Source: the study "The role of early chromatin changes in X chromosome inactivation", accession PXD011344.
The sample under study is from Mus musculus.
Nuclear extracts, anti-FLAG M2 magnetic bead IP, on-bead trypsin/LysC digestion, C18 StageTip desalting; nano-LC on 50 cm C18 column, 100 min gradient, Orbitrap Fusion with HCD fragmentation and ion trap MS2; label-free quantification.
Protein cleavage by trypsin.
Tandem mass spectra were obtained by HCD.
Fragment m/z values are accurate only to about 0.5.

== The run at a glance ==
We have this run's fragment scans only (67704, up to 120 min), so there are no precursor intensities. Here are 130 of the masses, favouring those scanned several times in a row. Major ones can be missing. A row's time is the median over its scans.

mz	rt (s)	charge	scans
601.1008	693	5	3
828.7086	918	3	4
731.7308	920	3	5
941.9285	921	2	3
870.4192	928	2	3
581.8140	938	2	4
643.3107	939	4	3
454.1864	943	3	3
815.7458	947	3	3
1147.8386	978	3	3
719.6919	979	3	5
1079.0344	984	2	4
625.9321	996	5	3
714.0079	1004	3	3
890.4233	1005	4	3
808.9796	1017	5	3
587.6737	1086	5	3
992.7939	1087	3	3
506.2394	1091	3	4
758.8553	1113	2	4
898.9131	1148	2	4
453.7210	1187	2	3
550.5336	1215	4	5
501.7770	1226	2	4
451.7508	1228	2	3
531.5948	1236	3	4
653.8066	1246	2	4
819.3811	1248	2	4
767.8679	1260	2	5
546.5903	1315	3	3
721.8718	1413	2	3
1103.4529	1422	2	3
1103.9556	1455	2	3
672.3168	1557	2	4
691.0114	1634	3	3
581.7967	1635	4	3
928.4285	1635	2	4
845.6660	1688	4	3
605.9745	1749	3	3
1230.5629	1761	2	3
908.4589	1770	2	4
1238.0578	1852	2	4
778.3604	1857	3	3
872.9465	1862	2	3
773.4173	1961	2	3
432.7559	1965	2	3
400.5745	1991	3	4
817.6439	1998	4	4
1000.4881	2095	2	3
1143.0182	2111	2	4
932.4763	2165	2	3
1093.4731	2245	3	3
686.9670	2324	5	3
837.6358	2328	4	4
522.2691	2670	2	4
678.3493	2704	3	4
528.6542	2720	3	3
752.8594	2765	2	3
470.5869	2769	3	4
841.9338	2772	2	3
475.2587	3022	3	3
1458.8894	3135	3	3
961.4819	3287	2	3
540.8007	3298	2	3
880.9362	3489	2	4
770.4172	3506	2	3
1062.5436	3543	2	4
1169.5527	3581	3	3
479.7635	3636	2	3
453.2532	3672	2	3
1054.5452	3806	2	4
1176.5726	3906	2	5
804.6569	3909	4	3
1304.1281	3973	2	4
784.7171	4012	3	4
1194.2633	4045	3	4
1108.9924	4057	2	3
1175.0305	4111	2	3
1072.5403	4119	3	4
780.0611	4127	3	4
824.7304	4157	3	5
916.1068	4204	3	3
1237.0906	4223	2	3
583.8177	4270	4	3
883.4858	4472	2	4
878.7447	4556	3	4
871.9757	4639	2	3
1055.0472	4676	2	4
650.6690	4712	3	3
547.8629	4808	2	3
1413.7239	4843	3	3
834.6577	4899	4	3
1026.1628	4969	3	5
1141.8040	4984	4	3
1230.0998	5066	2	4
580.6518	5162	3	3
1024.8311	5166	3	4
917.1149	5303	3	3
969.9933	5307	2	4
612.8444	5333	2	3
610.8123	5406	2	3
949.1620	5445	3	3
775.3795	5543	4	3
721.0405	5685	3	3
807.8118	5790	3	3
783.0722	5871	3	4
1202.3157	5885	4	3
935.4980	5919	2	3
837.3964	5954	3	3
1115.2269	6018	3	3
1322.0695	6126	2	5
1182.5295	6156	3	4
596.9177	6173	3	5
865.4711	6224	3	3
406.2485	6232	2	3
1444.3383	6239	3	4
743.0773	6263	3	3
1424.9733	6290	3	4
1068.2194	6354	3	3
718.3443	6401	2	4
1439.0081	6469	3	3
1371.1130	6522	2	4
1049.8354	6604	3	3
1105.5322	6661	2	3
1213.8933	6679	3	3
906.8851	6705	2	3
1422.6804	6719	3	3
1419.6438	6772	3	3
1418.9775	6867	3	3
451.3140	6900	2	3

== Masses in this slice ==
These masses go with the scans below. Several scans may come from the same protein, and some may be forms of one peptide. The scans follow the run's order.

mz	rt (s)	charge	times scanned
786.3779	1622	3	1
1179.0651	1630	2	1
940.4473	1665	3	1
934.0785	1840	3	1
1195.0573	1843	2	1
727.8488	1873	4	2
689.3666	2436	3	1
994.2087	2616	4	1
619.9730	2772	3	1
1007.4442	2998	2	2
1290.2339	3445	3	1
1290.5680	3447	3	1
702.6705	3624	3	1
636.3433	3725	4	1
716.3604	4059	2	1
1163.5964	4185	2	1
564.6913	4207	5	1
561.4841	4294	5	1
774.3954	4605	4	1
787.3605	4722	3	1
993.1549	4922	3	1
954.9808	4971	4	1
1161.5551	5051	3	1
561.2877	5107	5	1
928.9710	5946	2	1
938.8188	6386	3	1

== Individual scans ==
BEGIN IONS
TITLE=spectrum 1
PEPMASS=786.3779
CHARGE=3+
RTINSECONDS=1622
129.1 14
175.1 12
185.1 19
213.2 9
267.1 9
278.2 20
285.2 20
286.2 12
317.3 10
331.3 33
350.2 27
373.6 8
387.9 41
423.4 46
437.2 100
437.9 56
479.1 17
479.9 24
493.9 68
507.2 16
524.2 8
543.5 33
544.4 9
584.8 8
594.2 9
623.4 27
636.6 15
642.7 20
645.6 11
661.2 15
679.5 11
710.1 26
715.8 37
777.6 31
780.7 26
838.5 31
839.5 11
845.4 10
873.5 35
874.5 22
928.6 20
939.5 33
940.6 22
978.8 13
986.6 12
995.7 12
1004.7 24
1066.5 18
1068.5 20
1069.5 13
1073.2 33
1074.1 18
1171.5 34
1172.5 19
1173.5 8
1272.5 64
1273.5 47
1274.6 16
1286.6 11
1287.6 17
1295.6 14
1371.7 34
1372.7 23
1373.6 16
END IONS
Peak identities: y1 175.1 | y3 437.2 | y5 623.4 | y7 838.5 | y8 939.5 | y9 1068.5 | y10 1171.5 | y11 1272.5 | y12 1371.7 | y18++ 1004.7 | y19++ 1073.2 | y19+++ 715.8 | b2 213.2 | b3 350.2 | b6 679.5 | b8 873.5 | b9 986.6 | b9++ 493.9 | b10++ 543.5 | b11++ 594.2 | b12++ 645.6 | b13++ 710.1 | y18-H2O++ 995.7 | b11-H2O++ 584.8 | a2 185.1 | a8 845.4 | b12-H2O++ or y11++ 636.6 | precursor-H2O+++ 780.7 | y7 iso1 839.5 | b8 iso1 874.5 | y8 iso1 940.6 | y9 iso1 1069.5 | y10 iso1 1172.5 | y11 iso1 1273.5 | y12 iso1 1372.7
Peptide matches:
1) VLHEAEGHIVTCETNTGEVYR: 0.99

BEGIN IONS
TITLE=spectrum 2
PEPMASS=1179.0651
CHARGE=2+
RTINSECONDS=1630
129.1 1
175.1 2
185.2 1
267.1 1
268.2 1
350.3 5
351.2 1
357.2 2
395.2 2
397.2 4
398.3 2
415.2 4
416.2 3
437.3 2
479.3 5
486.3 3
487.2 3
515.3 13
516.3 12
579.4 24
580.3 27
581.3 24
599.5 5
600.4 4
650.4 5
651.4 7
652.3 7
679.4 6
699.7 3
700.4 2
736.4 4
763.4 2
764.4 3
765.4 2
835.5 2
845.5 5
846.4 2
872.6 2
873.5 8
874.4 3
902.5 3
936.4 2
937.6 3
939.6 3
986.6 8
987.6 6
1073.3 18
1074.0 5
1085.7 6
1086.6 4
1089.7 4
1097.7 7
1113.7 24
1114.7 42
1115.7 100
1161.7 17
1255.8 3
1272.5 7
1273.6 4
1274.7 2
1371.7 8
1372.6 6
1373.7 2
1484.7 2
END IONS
The same neutral mass as scan 1, in a different charge state and at about the same time. Shared peaks include that scan's b8, b9, y1, y3, y8, y11, y12 and y19++.
Peak identities: y1 175.1 | y3 437.3 | y8 939.6 | y11 1272.5 | y12 1371.7 | y19++ 1073.3 | b3 350.3 | b4 479.3 | b6 679.4 | b7 736.4 | b8 873.5 | b9 986.6 | b10 1085.7 | a2 185.2 | a6 651.4 | a8 845.5 | b3 iso1 351.2 | b8 iso1 874.4 | b9 iso1 987.6 | b10 iso1 1086.6 | y11 iso1 1273.6 | y12 iso1 1372.6
Peptide matches:
1) VLHEAEGHIVTCETNTGEVYR: 0.90

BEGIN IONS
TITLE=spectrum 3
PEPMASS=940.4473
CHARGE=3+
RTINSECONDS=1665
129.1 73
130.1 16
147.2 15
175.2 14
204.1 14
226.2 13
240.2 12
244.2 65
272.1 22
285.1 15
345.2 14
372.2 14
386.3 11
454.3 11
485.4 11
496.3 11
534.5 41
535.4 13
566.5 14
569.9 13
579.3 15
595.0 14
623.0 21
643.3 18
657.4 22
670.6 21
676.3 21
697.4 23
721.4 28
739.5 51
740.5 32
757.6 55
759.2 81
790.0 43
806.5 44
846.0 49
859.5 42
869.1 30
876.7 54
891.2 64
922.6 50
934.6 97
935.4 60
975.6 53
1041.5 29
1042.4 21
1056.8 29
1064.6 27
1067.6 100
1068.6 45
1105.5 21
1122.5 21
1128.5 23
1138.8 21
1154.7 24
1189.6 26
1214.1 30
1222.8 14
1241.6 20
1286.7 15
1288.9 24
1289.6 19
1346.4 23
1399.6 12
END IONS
Peak identities: y1 147.2 | y2 244.2 | y3 345.2 | y7 739.5 | y11 1067.6 | y11++ 534.5 | y12 1154.7 | y13 1241.6 | y25++ 1289.6 | y26++ 1346.4 | b3 372.2 | b6 643.3 | b10 1105.5 | b14++ 790.0 | b16++ 876.7 | b22+++ 759.2 | b25+++ 859.5 | y1-H2O 129.1 | y7-H2O 721.4 | b2-NH3 or y2-H2O 226.2 | precursor-H2O+++ 934.6 | y11 iso1 1068.6
Peptide matches:
1) KNEEAAEEGFKDTESSPGSSPPSLTPK: 0.99

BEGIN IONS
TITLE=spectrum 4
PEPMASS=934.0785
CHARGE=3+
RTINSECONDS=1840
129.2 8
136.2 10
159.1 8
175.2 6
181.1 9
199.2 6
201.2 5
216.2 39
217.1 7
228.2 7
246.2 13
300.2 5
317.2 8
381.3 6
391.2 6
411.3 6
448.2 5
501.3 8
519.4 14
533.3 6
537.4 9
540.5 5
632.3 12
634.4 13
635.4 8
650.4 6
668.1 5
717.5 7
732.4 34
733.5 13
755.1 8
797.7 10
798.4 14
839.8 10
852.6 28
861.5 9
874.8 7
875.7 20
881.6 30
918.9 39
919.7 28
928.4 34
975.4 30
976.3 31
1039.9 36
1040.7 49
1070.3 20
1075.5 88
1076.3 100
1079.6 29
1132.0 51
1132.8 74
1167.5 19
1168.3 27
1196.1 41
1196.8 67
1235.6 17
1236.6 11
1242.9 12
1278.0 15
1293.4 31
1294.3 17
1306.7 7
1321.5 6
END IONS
Peak identities: y3 411.3 | y6 732.4 | y7 861.5 | y9 1079.6 | y9++ 540.5 | y11 1235.6 | y12 1306.7 | y21++ 1070.3 | y24++ 1242.9 | y25++ 1293.4 | b2 216.2 | b3 317.2 | b3++ 159.1 | b5 533.3 | y1-H2O 129.2 | y17-H2O++ 875.7 | b2-NH3 199.2 | b3-NH3 300.2 | b18-H2O++ 852.6 | precursor-H2O+++ 928.4 | imm. Y 136.2 | y6 iso1 733.5 | y11 iso1 1236.6
Peptide matches:
1) SQTDTEGNVTAESSSAGVSMEPSHYTK: 0.90

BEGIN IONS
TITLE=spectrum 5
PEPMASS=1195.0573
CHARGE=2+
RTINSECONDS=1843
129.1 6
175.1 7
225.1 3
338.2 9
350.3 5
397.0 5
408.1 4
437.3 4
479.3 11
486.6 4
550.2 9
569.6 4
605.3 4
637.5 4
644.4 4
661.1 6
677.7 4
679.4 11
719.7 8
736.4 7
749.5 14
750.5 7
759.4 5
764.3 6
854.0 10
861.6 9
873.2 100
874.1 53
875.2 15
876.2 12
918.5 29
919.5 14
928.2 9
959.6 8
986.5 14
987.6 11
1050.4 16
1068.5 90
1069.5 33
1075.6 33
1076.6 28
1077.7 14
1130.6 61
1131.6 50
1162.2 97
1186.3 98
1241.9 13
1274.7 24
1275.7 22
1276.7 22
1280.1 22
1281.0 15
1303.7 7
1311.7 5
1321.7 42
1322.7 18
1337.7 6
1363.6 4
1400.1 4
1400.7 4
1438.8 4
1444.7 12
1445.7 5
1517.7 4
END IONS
Against scan 2, this peptide measures about 31.98 Da heavier. Shared peaks include scan 2's b3, b4, b6, b7, b8, b9, y1 and y3.
Peak identities: y1 175.1 | y2 338.2 | y3 437.3 | y9 1068.5 | b3 350.3 | b4 479.3 | b5 550.2 | b6 679.4 | b7 736.4 | b8 873.2 | b9 986.5 | b12 1321.7 | y5-H2O 605.3 | y9-H2O 1050.4 | b12-H2O 1303.7 | precursor-H2O++ 1186.3 | b8 iso1 874.1 | y9 iso1 1069.5 | b12 iso1 1322.7
Peptide matches:
1) VLHEAEGHIVTC[Dioxidation]ETNTGEVYR: 0.85

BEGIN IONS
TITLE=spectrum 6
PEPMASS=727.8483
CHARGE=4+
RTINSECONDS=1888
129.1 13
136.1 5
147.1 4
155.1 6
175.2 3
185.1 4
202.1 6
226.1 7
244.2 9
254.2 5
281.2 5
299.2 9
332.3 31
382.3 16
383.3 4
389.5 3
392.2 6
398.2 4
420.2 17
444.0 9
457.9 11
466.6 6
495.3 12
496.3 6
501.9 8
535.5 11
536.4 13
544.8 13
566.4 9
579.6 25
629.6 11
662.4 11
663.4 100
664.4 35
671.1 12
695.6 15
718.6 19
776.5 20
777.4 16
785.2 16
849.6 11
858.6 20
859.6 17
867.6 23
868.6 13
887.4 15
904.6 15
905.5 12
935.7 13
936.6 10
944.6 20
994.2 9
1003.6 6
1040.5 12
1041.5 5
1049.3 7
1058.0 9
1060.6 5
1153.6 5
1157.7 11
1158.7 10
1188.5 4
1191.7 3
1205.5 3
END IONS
Peak identities: no assignments
Peptide matches: no reliable match

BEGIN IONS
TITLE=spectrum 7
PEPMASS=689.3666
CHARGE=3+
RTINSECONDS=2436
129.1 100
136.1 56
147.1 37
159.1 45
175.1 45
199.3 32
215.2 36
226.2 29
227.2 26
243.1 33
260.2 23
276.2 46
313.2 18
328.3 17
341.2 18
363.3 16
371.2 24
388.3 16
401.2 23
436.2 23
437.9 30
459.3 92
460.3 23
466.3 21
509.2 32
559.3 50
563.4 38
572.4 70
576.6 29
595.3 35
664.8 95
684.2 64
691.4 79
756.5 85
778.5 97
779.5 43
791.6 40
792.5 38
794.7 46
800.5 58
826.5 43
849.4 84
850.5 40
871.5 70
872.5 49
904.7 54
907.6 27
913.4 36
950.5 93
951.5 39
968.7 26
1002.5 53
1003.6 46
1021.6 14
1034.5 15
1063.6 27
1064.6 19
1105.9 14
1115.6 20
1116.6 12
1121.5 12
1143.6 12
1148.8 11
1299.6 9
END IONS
Peak identities: y1 175.1 | y3 363.3 | y5 563.4 | y7 691.4 | y8 778.5 | y9 849.4 | y10 950.5 | y11 1063.6 | b2++ 129.1 | b4 401.2 | b6 559.3 | b9 800.5 | b10 871.5 | b10++ 436.2 | b11 1002.5 | b12 1115.6 | y8 iso1 779.5 | y9 iso1 850.5 | b10 iso1 872.5 | y10 iso1 951.5 | y11 iso1 1064.6 | b12 iso1 1116.6
Peptide matches:
1) KQSGSAAGLAMITASGATVTSR isolated at M+1: 0.99

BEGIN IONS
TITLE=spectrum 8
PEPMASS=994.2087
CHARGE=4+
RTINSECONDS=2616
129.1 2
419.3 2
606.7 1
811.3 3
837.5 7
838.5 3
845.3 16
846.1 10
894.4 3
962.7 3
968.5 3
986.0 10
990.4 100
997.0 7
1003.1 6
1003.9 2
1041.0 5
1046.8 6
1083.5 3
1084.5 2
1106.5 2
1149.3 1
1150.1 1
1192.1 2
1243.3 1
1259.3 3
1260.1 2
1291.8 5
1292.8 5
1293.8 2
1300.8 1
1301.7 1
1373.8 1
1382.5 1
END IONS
Peak identities: y7 837.5 | y8 968.5 | y9 1083.5 | y21+++ 811.3 | y33+++ 1259.3 | b27+++ 1003.1 | b28+++ 1046.8 | b20-H2O++ 1106.5 | b24-H2O++ 1291.8 | y7 iso1 838.5 | y9 iso1 1084.5
Peptide matches:
1) QASDKEERPSQGDDSENSRLAAEVYKDMPETSFTR: 0.60

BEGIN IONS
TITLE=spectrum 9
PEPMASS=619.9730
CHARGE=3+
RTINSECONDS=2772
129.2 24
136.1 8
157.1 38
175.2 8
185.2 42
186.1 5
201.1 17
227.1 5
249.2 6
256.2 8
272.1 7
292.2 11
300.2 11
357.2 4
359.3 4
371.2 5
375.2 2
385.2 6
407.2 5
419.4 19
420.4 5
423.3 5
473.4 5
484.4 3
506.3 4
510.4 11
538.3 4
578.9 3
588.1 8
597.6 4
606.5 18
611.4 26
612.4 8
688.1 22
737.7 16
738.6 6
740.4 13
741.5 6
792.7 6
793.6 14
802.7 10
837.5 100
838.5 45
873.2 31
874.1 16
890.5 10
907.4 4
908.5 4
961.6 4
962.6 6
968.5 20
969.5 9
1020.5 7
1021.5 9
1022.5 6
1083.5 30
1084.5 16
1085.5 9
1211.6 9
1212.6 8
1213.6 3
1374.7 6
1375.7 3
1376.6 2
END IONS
Peak identities: y1 175.2 | y3 423.3 | y4 510.4 | y5 611.4 | y6 740.4 | y7++ 419.4 | y8 968.5 | y9 1083.5 | y10 1211.6 | y10++ 606.5 | y11 1374.7 | y11++ 688.1 | y12++ 737.7 | y15++ 873.2 | b2 185.2 | b3 256.2 | b4 385.2 | b5 484.4 | b8 890.5 | b9 1021.5 | a4 357.2 | y1-H2O or a2 157.1 | y7 or y14++ 837.5 | imm. Y 136.1 | y5 iso1 612.4 | y6 iso1 741.5 | y8 iso1 969.5 | b9 iso1 1022.5 | y9 iso1 1084.5 | y10 iso1 1212.6 | y11 iso1 1375.7
Peptide matches:
1) LAAEVYKDMPETSFTR: 0.99

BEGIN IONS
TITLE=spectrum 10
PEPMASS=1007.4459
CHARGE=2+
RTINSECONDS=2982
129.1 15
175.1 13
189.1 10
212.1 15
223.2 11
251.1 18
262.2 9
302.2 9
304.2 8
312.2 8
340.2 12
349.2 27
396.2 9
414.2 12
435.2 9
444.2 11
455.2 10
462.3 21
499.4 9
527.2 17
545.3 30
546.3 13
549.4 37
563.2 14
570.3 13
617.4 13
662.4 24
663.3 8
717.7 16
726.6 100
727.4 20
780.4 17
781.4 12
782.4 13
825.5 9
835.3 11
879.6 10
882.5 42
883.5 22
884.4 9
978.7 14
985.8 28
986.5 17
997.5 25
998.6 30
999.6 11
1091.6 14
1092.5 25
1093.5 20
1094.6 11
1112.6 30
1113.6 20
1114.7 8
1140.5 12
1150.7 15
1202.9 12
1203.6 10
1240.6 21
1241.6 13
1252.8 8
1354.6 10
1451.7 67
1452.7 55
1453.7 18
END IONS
Peak identities: y1 175.1 | y2 262.2 | y3 349.2 | y4 462.3 | y5 549.4 | y6 662.4 | y7 825.5 | y8 882.5 | y9 997.5 | y9++ 499.4 | y10 1112.6 | y11 1240.6 | y12 1354.6 | y13 1451.7 | y13++ 726.6 | b2 189.1 | b4 435.2 | b6 563.2 | b3-H2O 302.2 | b6-H2O 545.3 | precursor-H2O++ 998.6 | b6-H2O iso1 546.3 | y6 iso1 663.3 | y8 iso1 883.5 | y10 iso1 1113.6 | y11 iso1 1241.6 | y13 iso1 1452.7
Peptide matches:
1) TSMDGAPNQDDGYLSLSSR: 0.99

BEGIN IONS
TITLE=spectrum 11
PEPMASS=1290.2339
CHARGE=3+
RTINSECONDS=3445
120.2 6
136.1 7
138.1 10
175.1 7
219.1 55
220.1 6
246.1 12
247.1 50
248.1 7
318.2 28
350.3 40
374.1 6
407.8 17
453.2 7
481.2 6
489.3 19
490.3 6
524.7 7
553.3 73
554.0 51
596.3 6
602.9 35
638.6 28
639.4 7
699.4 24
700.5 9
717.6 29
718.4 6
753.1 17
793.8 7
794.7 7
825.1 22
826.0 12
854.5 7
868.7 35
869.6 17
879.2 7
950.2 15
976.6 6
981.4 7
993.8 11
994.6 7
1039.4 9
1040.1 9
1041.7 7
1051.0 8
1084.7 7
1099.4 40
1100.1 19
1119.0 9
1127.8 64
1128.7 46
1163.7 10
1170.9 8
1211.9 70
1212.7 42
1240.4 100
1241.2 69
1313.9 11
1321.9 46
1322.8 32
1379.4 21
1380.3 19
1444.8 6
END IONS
Peak identities: y1 175.1 | y2 246.1 | y6 699.4 | y6++ 350.3 | y7++ 407.8 | y8++ 489.3 | y9++ 524.7 | y10++ 553.3 | y11++ 602.9 | y12++ 638.6 | y14++ 717.6 | y15++ 753.1 | y17++ 825.1 | y18++ 868.7 | y19++ 950.2 | y20++ 993.8 | y21++ 1051.0 | y22++ 1099.4 | y23++ 1127.8 | y25++ 1211.9 | y26++ 1240.4 | y27++ 1321.9 | y28++ 1379.4 | b2 247.1 | b3 318.2 | b4 481.2 | b5 596.3 | b7 854.5 | y21-H2O++ 1041.7 | a2 219.1 | a4 453.2 | y23-NH3++ or y23-H2O++ 1119.0 | imm. Y 136.1 | y6 iso1 700.5
Peptide matches:
1) FVAYDEEEEDYGPAGPNSYSGSAGTAVGAYDAPREAR: 0.99

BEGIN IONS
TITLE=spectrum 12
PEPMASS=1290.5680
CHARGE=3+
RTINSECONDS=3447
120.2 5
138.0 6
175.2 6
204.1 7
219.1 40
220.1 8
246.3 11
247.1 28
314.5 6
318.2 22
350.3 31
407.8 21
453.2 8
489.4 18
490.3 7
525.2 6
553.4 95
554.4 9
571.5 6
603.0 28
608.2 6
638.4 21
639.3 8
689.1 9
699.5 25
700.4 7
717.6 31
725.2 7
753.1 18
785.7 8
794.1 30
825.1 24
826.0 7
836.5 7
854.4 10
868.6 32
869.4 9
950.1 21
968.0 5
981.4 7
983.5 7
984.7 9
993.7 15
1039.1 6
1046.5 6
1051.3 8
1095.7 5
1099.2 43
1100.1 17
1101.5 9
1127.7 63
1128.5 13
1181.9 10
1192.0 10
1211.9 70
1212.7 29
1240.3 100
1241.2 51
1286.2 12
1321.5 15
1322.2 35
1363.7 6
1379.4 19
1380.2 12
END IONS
Peak identities: y1 175.2 | y2 246.3 | y6 699.5 | y6++ 350.3 | y7++ 407.8 | y8++ 489.4 | y10++ 553.4 | y11++ 603.0 | y12++ 638.4 | y13++ 689.1 | y14++ 717.6 | y15++ 753.1 | y17++ 825.1 | y18++ 868.6 | y19++ 950.1 | y20++ 993.7 | y22++ 1099.2 | y23++ 1127.7 | y25++ 1211.9 | y26++ 1240.3 | y27++ 1321.5 | y28++ 1379.4 | b2 247.1 | b3 318.2 | b6 725.2 | b7 854.4 | b8 983.5 | y20-H2O++ 984.7 | b7-H2O 836.5 | a2 219.1 | a4 453.2 | y6 iso1 700.4
Peptide matches:
1) FVAYDEEEEDYGPAGPNSYSGSAGTAVGAYDAPREAR isolated at M+1: 0.85

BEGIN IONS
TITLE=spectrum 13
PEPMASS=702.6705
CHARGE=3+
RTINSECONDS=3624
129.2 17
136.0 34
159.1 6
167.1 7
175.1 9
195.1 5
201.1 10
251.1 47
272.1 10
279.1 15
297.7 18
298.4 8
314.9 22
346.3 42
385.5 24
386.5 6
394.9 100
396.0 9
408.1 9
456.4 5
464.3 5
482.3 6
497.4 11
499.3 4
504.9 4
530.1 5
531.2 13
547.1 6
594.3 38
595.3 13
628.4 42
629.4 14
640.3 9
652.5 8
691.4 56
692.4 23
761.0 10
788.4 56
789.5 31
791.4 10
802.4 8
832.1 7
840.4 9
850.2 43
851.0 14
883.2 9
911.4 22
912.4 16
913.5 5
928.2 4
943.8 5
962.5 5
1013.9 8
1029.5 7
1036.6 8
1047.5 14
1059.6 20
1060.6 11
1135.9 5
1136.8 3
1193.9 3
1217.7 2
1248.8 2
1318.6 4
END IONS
Peak identities: y1 175.1 | y4 497.4 | y5 594.3 | y5++ 297.7 | y6 691.4 | y6++ 346.3 | y7 788.4 | y7++ 394.9 | y9 962.5 | y10 1059.6 | y12 1217.7 | y17++ 850.2 | b2 279.1 | b3 408.1 | b7 802.4 | b10 1047.5 | b13 1318.6 | b10-H2O 1029.5 | a2 251.1 | imm. Y 136.0 | y5 iso1 595.3 | y6 iso1 692.4 | y7 iso1 789.5 | y10 iso1 1060.6
Peptide matches:
1) DYEPPSLSSAPCAPPPPPQR: 0.99

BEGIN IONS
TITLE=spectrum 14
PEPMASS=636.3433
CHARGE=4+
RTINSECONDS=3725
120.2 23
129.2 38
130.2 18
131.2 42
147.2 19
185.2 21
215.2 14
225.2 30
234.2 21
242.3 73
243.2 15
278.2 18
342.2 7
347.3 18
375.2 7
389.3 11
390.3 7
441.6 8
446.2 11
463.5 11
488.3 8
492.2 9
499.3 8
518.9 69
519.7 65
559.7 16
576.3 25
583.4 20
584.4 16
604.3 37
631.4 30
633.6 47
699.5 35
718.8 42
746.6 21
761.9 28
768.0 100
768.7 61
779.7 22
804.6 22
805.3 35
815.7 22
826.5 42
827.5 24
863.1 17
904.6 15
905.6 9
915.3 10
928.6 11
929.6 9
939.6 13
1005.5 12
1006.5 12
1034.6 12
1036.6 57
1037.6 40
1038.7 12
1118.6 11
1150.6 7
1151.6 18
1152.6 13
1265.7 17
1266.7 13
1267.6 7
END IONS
Peak identities: y1 147.2 | y2 234.2 | y3 347.3 | y5 583.4 | y7 826.5 | y8 939.6 | y9 1036.6 | y9++ 518.9 | y10 1151.6 | y10++ 576.3 | y12++ 699.5 | y19+++ 718.8 | y20+++ 768.0 | b2 242.3 | b3 389.3 | y1-H2O 129.2 | b2-NH3 225.2 | b4 or y4 446.2 | imm. F 120.2 | y7 iso1 827.5 | y9 iso1 1037.6 | y10 iso1 1152.6
Peptide matches:
1) LQFGTSHVFKFVDPIQDHVLSK: 0.99

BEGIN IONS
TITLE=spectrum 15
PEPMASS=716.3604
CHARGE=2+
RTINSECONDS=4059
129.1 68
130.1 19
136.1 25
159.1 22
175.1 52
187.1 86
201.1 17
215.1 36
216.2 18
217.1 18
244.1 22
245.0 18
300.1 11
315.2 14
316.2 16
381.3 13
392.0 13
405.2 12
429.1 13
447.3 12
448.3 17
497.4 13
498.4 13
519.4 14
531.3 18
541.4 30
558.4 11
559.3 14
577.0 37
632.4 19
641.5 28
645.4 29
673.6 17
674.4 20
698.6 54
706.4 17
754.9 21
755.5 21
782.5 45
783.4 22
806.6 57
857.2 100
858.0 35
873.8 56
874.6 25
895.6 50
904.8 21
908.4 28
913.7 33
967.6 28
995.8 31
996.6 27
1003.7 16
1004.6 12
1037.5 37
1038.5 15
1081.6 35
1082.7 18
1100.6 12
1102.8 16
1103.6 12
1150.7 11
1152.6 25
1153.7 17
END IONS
Peak identities: y1 175.1 | y8 1003.7 | b2 201.1 | b3 316.2 | b4 429.1 | b5 558.4 | imm. W 159.1 | y8 iso1 1004.6
Peptide matches:
1) SLDIEESIWSPR: 0.30

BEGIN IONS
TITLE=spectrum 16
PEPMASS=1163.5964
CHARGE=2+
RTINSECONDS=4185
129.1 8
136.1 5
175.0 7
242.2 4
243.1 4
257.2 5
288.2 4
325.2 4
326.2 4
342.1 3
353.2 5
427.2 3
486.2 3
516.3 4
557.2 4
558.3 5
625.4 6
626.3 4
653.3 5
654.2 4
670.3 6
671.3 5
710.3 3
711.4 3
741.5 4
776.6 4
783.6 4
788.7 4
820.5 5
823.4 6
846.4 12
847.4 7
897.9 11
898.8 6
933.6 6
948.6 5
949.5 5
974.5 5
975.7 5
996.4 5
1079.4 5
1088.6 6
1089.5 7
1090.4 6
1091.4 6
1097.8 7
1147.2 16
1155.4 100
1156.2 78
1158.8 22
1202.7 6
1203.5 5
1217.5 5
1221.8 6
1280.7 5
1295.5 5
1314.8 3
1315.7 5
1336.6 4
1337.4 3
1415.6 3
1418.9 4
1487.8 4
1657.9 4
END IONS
Peak identities: y1 175.0 | y7 846.4 | y8 974.5 | y9 1088.6 | y11 1314.8 | y12 1415.6 | y16++ 897.9 | b3 257.2 | b6 670.3 | b4-NH3 353.2 | b5-NH3 516.3 | b6-NH3 653.3 | b7-NH3 710.3 | b8-NH3 823.4 | b12-NH3 1221.8 | a4 342.1 | precursor-NH3++ 1155.4 | imm. Y 136.1 | y7 iso1 847.4
Peptide matches:
1) QGAIYHGLATLLNQPSPMMQR: 0.90

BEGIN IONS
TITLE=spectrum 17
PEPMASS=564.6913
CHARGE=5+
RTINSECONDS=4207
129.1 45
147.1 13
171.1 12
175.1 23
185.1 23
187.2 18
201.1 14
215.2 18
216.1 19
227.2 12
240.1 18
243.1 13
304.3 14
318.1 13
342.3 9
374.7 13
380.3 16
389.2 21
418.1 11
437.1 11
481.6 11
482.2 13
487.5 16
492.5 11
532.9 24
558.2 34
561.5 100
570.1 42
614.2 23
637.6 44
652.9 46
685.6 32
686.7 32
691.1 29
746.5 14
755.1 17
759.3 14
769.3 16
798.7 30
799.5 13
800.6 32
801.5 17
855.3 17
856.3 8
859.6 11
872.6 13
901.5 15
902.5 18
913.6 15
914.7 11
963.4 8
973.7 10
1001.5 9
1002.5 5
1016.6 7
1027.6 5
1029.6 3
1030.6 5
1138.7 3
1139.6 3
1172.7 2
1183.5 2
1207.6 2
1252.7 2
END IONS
Peak identities: y1 175.1 | y3 389.2 | y6 759.3 | y6++ 380.3 | y7 872.6 | y8 1001.5 | y9 1138.7 | y9++ 570.1 | y11++ 691.1 | y12++ 755.1 | y13++ 798.7 | y13+++ 532.9 | y17++ 1027.6 | y17+++ 685.6 | b2++ 129.1 | b2-NH3 240.1 | b8-NH3 963.4 | y15+++ or y5-NH3 614.2 | y14++ or y21+++ 855.3 | y8 iso1 1002.5
Peptide matches:
1) QQQMHIVDMLSKEIHELQNKVDR: 0.99

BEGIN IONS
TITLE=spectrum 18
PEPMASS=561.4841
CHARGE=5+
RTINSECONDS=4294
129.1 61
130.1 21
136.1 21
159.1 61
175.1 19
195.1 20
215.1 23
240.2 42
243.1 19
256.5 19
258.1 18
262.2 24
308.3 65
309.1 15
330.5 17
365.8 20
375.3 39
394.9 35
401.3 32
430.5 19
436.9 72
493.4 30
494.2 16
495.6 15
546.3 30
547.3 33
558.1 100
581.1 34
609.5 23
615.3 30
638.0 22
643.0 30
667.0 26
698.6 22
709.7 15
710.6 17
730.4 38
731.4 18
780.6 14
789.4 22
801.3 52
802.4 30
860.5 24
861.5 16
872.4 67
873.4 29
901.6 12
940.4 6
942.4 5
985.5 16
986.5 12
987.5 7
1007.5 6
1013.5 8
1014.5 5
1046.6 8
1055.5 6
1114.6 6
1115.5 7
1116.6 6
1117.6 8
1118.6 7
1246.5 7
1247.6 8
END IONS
Peak identities: y1 175.1 | y2 262.2 | y3 375.3 | y5 615.3 | y5++ 308.3 | y6 730.4 | y6++ 365.8 | y7 801.3 | y7++ 401.3 | y8 872.4 | y8++ 436.9 | y9 985.5 | y9++ 493.4 | y10 1114.6 | y12++ 643.0 | y16+++ 581.1 | y18+++ 667.0 | y19+++ 709.7 | b2++ 129.1 | b5-H2O 546.3 | b5-NH3 547.3 | b8-NH3 860.5 | b9-NH3 1046.6 | b10-NH3 1117.6 | b11-NH3 1246.5 | precursor-H2O^5 558.1 | imm. W 159.1 | y6 iso1 731.4 | y7 iso1 802.4 | b8-NH3 iso1 861.5 | y8 iso1 873.4 | y9 iso1 986.5 | b10-NH3 iso1 1118.6
Peptide matches:
1) QQLGHIEAWAEKQGLELAADCHLSR: 0.99

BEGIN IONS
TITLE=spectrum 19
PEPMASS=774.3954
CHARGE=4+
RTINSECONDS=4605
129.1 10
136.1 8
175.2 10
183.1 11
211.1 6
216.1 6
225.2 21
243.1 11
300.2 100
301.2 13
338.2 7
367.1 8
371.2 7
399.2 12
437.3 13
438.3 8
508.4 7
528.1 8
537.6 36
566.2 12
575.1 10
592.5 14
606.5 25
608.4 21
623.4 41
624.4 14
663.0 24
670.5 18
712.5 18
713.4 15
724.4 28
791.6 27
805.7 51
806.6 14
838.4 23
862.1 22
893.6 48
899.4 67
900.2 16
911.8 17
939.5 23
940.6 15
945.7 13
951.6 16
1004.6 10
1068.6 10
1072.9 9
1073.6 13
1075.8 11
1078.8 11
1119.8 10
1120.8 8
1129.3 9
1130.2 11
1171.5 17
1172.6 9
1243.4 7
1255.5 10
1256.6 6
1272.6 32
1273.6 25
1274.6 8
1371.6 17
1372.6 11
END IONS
Against scan 2, this peptide measures about 737.44 Da heavier. Shared peaks include scan 2's y1, y3, y8, y11, y12 and y19++.
Peak identities: y1 175.2 | y2 338.2 | y3 437.3 | y4 566.2 | y5 623.4 | y6 724.4 | y7 838.4 | y8 939.5 | y9 1068.6 | y10 1171.5 | y11 1272.6 | y12 1371.6 | y18++ 1004.6 | y19++ 1072.9 | y22++ 1243.4 | y24+++ 899.4 | b15++ 805.7 | b15+++ 537.6 | b20++ 1078.8 | b21++ 1129.3 | y11-NH3 1255.5 | a2 216.1 | imm. Y 136.1 | y5 iso1 624.4 | y8 iso1 940.6 | y10 iso1 1172.6 | y11-NH3 iso1 1256.6 | y11 iso1 1273.6 | y12 iso1 1372.6
Peptide matches:
1) [Carbamyl]-SIGVPIKVLHEAEGHIVTCETNTGEVYR: 0.65

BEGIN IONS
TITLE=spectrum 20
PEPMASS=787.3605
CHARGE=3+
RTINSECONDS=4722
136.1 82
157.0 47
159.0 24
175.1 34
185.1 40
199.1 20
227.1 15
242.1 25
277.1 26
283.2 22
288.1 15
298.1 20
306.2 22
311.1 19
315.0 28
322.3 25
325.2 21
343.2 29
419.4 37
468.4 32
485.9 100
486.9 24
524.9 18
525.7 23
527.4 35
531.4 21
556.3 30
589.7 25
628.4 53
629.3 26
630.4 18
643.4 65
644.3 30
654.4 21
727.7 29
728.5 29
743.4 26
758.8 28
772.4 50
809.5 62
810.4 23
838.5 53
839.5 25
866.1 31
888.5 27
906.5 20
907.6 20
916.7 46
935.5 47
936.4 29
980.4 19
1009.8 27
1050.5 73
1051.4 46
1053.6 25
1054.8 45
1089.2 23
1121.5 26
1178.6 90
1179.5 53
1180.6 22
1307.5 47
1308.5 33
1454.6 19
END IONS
Peak identities: y1 175.1 | y2 306.2 | y3 419.4 | y4 556.3 | y5 643.4 | y5++ 322.3 | y6 772.4 | y7 935.5 | y7++ 468.4 | y8 1050.5 | y8++ 525.7 | y9 1121.5 | y10 1178.6 | y10++ 589.7 | y11 1307.5 | y11++ 654.4 | y12 1454.6 | y12++ 727.7 | y12+++ 485.9 | y13++ 809.5 | y14++ 866.1 | y15++ 916.7 | y16++ 1009.8 | y19+++ 758.8 | b2 185.1 | b3 242.1 | b4 343.2 | b7 743.4 | b8 906.5 | b9 1053.6 | b4-H2O 325.2 | b8-H2O 888.5 | a2 or y1-H2O 157.0 | imm. Y 136.1 | imm. W 159.0 | y5 iso1 644.3 | y7 iso1 936.4 | y8 iso1 1051.4 | y10 iso1 1179.5 | y11 iso1 1308.5
Peptide matches:
1) SPGTWTIYFEGADYESHLMR: 0.99

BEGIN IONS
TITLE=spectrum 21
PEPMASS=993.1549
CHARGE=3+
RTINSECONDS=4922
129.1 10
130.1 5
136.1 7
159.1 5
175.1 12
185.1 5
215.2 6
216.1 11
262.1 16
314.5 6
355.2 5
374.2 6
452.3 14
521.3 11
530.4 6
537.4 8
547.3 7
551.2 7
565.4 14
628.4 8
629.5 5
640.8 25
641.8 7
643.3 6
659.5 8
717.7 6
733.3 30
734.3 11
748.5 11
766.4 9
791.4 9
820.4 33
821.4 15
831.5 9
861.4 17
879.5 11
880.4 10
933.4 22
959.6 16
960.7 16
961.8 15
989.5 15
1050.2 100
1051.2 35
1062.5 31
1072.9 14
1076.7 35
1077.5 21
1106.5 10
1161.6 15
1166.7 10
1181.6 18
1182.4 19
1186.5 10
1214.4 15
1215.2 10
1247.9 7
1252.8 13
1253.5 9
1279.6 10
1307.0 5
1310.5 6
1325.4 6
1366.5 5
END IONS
Peak identities: y1 175.1 | y2 262.1 | y5 521.3 | y7 733.3 | y8 820.4 | y9 933.4 | y10 1062.5 | y11 1161.6 | y19++ 1050.2 | y20++ 1106.5 | y23++ 1214.4 | b6 551.2 | b9 766.4 | b12++ 537.4 | b10-H2O 861.4 | a2 159.1 | a3 216.1 | b10 or y16-H2O++ 879.5 | imm. Y 136.1 | y7 iso1 734.3 | y8 iso1 821.4
Peptide matches:
1) ADGSGYGSALPPEKLPYLVELSPDGSDSR: 0.90

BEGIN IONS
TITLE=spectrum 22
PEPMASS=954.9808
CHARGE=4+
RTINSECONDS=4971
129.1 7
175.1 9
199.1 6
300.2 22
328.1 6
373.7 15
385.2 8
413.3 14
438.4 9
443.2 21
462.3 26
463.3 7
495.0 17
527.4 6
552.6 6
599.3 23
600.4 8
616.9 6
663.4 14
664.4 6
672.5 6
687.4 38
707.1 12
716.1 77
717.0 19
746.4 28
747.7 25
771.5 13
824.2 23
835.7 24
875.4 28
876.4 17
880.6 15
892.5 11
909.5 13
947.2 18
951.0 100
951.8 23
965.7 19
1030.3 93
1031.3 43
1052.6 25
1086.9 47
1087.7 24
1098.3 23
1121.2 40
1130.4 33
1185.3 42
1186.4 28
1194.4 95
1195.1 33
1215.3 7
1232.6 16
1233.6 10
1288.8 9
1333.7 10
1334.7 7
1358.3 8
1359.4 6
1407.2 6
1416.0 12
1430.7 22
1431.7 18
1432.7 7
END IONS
Peak identities: y1 175.1 | y4 462.3 | y5 599.3 | y6 746.4 | y6++ 373.7 | y7 875.4 | y7++ 438.4 | y8++ 495.0 | y9++ 552.6 | y10 1232.6 | y10++ 616.9 | y11 1333.7 | y12 1430.7 | y12++ 716.1 | y26+++ 1052.6 | b4 413.3 | b6 663.4 | b14++ 835.7 | b16++ 965.7 | b17++ 1030.3 | b17+++ 687.4 | b18++ 1086.9 | b19++ 1130.4 | b20++ 1194.4 | b19-H2O++ 1121.2 | b20-H2O++ 1185.3 | a4 385.2 | b3 or y5++ 300.2 | y4 iso1 463.3 | y5 iso1 600.4 | b6 iso1 664.4 | y7 iso1 876.4 | y10 iso1 1233.6 | y11 iso1 1334.7 | y12 iso1 1431.7
Peptide matches:
1) LADIIHHWNANRLDLFEISQPTEDLEFHGVMR: 0.99

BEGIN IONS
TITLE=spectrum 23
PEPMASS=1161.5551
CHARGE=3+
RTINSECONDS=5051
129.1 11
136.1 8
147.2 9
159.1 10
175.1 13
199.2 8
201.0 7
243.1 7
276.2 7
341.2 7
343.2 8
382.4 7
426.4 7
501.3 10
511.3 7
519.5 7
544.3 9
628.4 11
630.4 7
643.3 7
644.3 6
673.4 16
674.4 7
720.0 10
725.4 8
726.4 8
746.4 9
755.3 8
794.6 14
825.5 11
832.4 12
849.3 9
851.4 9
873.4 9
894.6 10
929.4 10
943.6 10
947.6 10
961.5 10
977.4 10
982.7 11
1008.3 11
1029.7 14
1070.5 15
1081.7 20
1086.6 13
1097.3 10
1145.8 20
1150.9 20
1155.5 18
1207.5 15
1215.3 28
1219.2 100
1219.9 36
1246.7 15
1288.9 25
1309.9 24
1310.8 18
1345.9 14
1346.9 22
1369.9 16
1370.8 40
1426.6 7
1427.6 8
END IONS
Peak identities: y1 175.1 | y12 1427.6 | y16++ 947.6 | y18++ 1086.6 | y20++ 1150.9 | y21++ 1215.3 | y22++ 1288.9 | y24++ 1426.6 | b4 343.2 | b6 630.4 | b24+++ 929.4 | b5-H2O 511.3 | b7-H2O 725.4 | a5 501.3 | precursor-H2O+++ 1155.5 | imm. Y 136.1 | imm. W 159.1
Peptide matches:
1) SPGTWTIYFEGADYESHLMRENAELAQPLR isolated at M+1: 0.85

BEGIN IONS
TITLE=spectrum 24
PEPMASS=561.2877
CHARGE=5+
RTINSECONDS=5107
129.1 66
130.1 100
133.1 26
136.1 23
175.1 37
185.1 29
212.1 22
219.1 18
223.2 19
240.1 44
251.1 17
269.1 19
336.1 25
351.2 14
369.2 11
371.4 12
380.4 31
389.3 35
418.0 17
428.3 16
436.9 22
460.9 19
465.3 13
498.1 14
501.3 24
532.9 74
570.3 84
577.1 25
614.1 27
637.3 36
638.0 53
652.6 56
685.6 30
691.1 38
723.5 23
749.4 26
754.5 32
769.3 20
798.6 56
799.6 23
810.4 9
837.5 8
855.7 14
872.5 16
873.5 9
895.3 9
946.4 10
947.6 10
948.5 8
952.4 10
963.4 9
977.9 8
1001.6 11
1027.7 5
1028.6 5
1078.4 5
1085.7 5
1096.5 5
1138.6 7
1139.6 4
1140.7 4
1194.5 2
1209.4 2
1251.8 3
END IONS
Compared with scan 17, the neutral mass is about 17.02 Da lighter. Recurring here: that scan's y7, y8, y9, y11++, y13++, y13+++, y17++ and y17+++.
Peak identities: y1 175.1 | y3 389.3 | y6++ 380.4 | y7 872.5 | y7++ 436.9 | y8 1001.6 | y8++ 501.3 | y9 1138.6 | y10 1251.8 | y11++ 691.1 | y13++ 798.6 | y13+++ 532.9 | y16++ 977.9 | y16+++ 652.6 | y17++ 1027.7 | y17+++ 685.6 | y18+++ 723.5 | b2 240.1 | b6 749.4 | b8 963.4 | y20-H2O++ 1209.4 | b2-NH3 223.2 | b3-NH3 351.2 | b8-NH3 946.4 | a2 212.1 | y14+++ or y9++ 570.3 | y7 iso1 873.5 | y9 iso1 1139.6
Peptide matches:
1) [Gln->pyro-Glu]-QQQMHIVDMLSKEIHELQNKVDR: 0.99

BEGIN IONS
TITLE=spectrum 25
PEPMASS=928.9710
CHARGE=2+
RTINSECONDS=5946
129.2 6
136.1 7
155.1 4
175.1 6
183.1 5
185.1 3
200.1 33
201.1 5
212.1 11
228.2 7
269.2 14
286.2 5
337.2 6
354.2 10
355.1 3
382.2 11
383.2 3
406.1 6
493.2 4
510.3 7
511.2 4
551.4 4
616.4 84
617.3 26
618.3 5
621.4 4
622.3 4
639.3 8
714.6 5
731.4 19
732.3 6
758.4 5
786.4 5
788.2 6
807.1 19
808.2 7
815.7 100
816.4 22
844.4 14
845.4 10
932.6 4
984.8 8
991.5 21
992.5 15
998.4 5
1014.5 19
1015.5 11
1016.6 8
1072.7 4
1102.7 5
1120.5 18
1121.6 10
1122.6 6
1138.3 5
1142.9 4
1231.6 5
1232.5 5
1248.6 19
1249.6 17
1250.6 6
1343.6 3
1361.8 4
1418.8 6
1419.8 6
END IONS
Peak identities: y1 175.1 | y3 406.1 | y5 616.4 | y6 731.4 | y7 844.4 | y8 991.5 | y9 1120.5 | y10 1248.6 | y11 1361.8 | y12 1418.8 | y14++ 815.7 | b2 228.2 | y2-NH3 286.2 | y10-NH3 1231.6 | y11-H2O 1343.6 | a2 200.1 | y5 iso1 617.3 | y6 iso1 732.3 | y8 iso1 992.5 | y9 iso1 1121.6 | y10-NH3 iso1 1232.5 | y10 iso1 1249.6 | y12 iso1 1419.8
Peptide matches:
1) NIPNGLQEFLDPLCQR: 0.99

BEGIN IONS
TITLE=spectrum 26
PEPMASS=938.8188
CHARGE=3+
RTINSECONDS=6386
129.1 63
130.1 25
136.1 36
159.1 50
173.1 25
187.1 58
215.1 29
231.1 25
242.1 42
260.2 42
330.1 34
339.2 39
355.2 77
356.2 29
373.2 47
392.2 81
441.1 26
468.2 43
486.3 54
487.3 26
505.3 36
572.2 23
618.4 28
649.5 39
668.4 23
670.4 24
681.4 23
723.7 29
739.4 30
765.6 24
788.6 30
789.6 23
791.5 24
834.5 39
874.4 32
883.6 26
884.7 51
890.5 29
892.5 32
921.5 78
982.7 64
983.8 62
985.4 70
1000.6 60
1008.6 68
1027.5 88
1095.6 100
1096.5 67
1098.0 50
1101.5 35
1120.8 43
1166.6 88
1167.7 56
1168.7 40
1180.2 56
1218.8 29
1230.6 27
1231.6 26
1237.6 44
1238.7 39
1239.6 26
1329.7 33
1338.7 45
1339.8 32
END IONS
Peak identities: y4 392.2 | y5 505.3 | y6 618.4 | y8 834.5 | y9 921.5 | y10 1008.6 | y11 1095.6 | y12 1166.6 | y13 1237.6 | y14 1338.7 | b2 159.1 | b3 260.2 | b4 373.2 | b5 486.3 | b6 649.5 | b8 892.5 | b11 1230.6 | b12 1329.7 | y1-H2O 129.1 | y2-NH3 231.1 | b3-H2O 242.1 | b4-H2O 355.2 | imm. Y 136.1 | y11 iso1 1096.5 | y12 iso1 1167.7 | b11 iso1 1231.6 | y13 iso1 1238.7 | y14 iso1 1339.8
Peptide matches:
1) SATLLYDQPLQVFTAASSSSELLSGTK: 0.99

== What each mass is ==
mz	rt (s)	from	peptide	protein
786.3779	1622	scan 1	VLHEAEGHIVTCETNTGEVYR	Snrpd3
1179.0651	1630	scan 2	VLHEAEGHIVTCETNTGEVYR	Snrpd3
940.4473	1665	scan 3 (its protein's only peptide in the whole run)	KNEEAAEEGFKDTESSPGSSPPSLTPK	Abl1 (rests on one peptide)
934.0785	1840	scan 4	SQTDTEGNVTAESSSAGVSMEPSHYTK	Nav2
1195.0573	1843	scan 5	VLHEAEGHIVTC[Dioxidation]ETNTGEVYR	Snrpd3
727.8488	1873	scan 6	no label	-
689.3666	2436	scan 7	KQSGSAAGLAMITASGATVTSR isolated at M+1	Nav2
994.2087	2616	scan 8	QASDKEERPSQGDDSENSRLAAEVYKDMPETSFTR (uncertain)	Afdn, if the peptide is right
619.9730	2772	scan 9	LAAEVYKDMPETSFTR	Afdn
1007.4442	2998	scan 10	TSMDGAPNQDDGYLSLSSR	Nav2
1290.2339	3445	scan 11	FVAYDEEEEDYGPAGPNSYSGSAGTAVGAYDAPREAR	Afdn
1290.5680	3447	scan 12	FVAYDEEEEDYGPAGPNSYSGSAGTAVGAYDAPREAR isolated at M+1	Afdn
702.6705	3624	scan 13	DYEPPSLSSAPCAPPPPPQR	Afdn
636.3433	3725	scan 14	LQFGTSHVFKFVDPIQDHVLSK	Afdn
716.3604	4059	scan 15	SLDIEESIWSPR (only a guess)	Dna2, if the peptide is right
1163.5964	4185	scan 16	QGAIYHGLATLLNQPSPMMQR	Afdn
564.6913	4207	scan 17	QQQMHIVDMLSKEIHELQNKVDR	Afdn
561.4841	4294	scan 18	QQLGHIEAWAEKQGLELAADCHLSR	Afdn
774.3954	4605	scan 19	[Carbamyl]-SIGVPIKVLHEAEGHIVTCETNTGEVYR (uncertain)	Snrpd3, if the peptide is right
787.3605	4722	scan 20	SPGTWTIYFEGADYESHLMR	Afdn
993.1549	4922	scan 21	ADGSGYGSALPPEKLPYLVELSPDGSDSR	a variant or close relative of Afdn
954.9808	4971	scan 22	LADIIHHWNANRLDLFEISQPTEDLEFHGVMR	Afdn
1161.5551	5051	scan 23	SPGTWTIYFEGADYESHLMRENAELAQPLR isolated at M+1	Afdn
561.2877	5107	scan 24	[Gln->pyro-Glu]-QQQMHIVDMLSKEIHELQNKVDR	Afdn
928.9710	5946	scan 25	NIPNGLQEFLDPLCQR	Afdn
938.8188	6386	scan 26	SATLLYDQPLQVFTAASSSSELLSGTK	Erbin

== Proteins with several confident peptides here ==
- Scans 4, 7 and 10: 3 peptides of Neuron navigator 2 (Nav2, V9GXT3). These scans cover residues 624-650, 1068-1089 and 1111-1129 of its 2371 residues.
- Scans 9, 11, 12, 13, 14, 16, 17, 18, 20, 21, 22, 23, 24 and 25: 12 peptides of Afadin (Afdn, Q9QZQ1) or of its close relatives. Scan 8 may belong here too.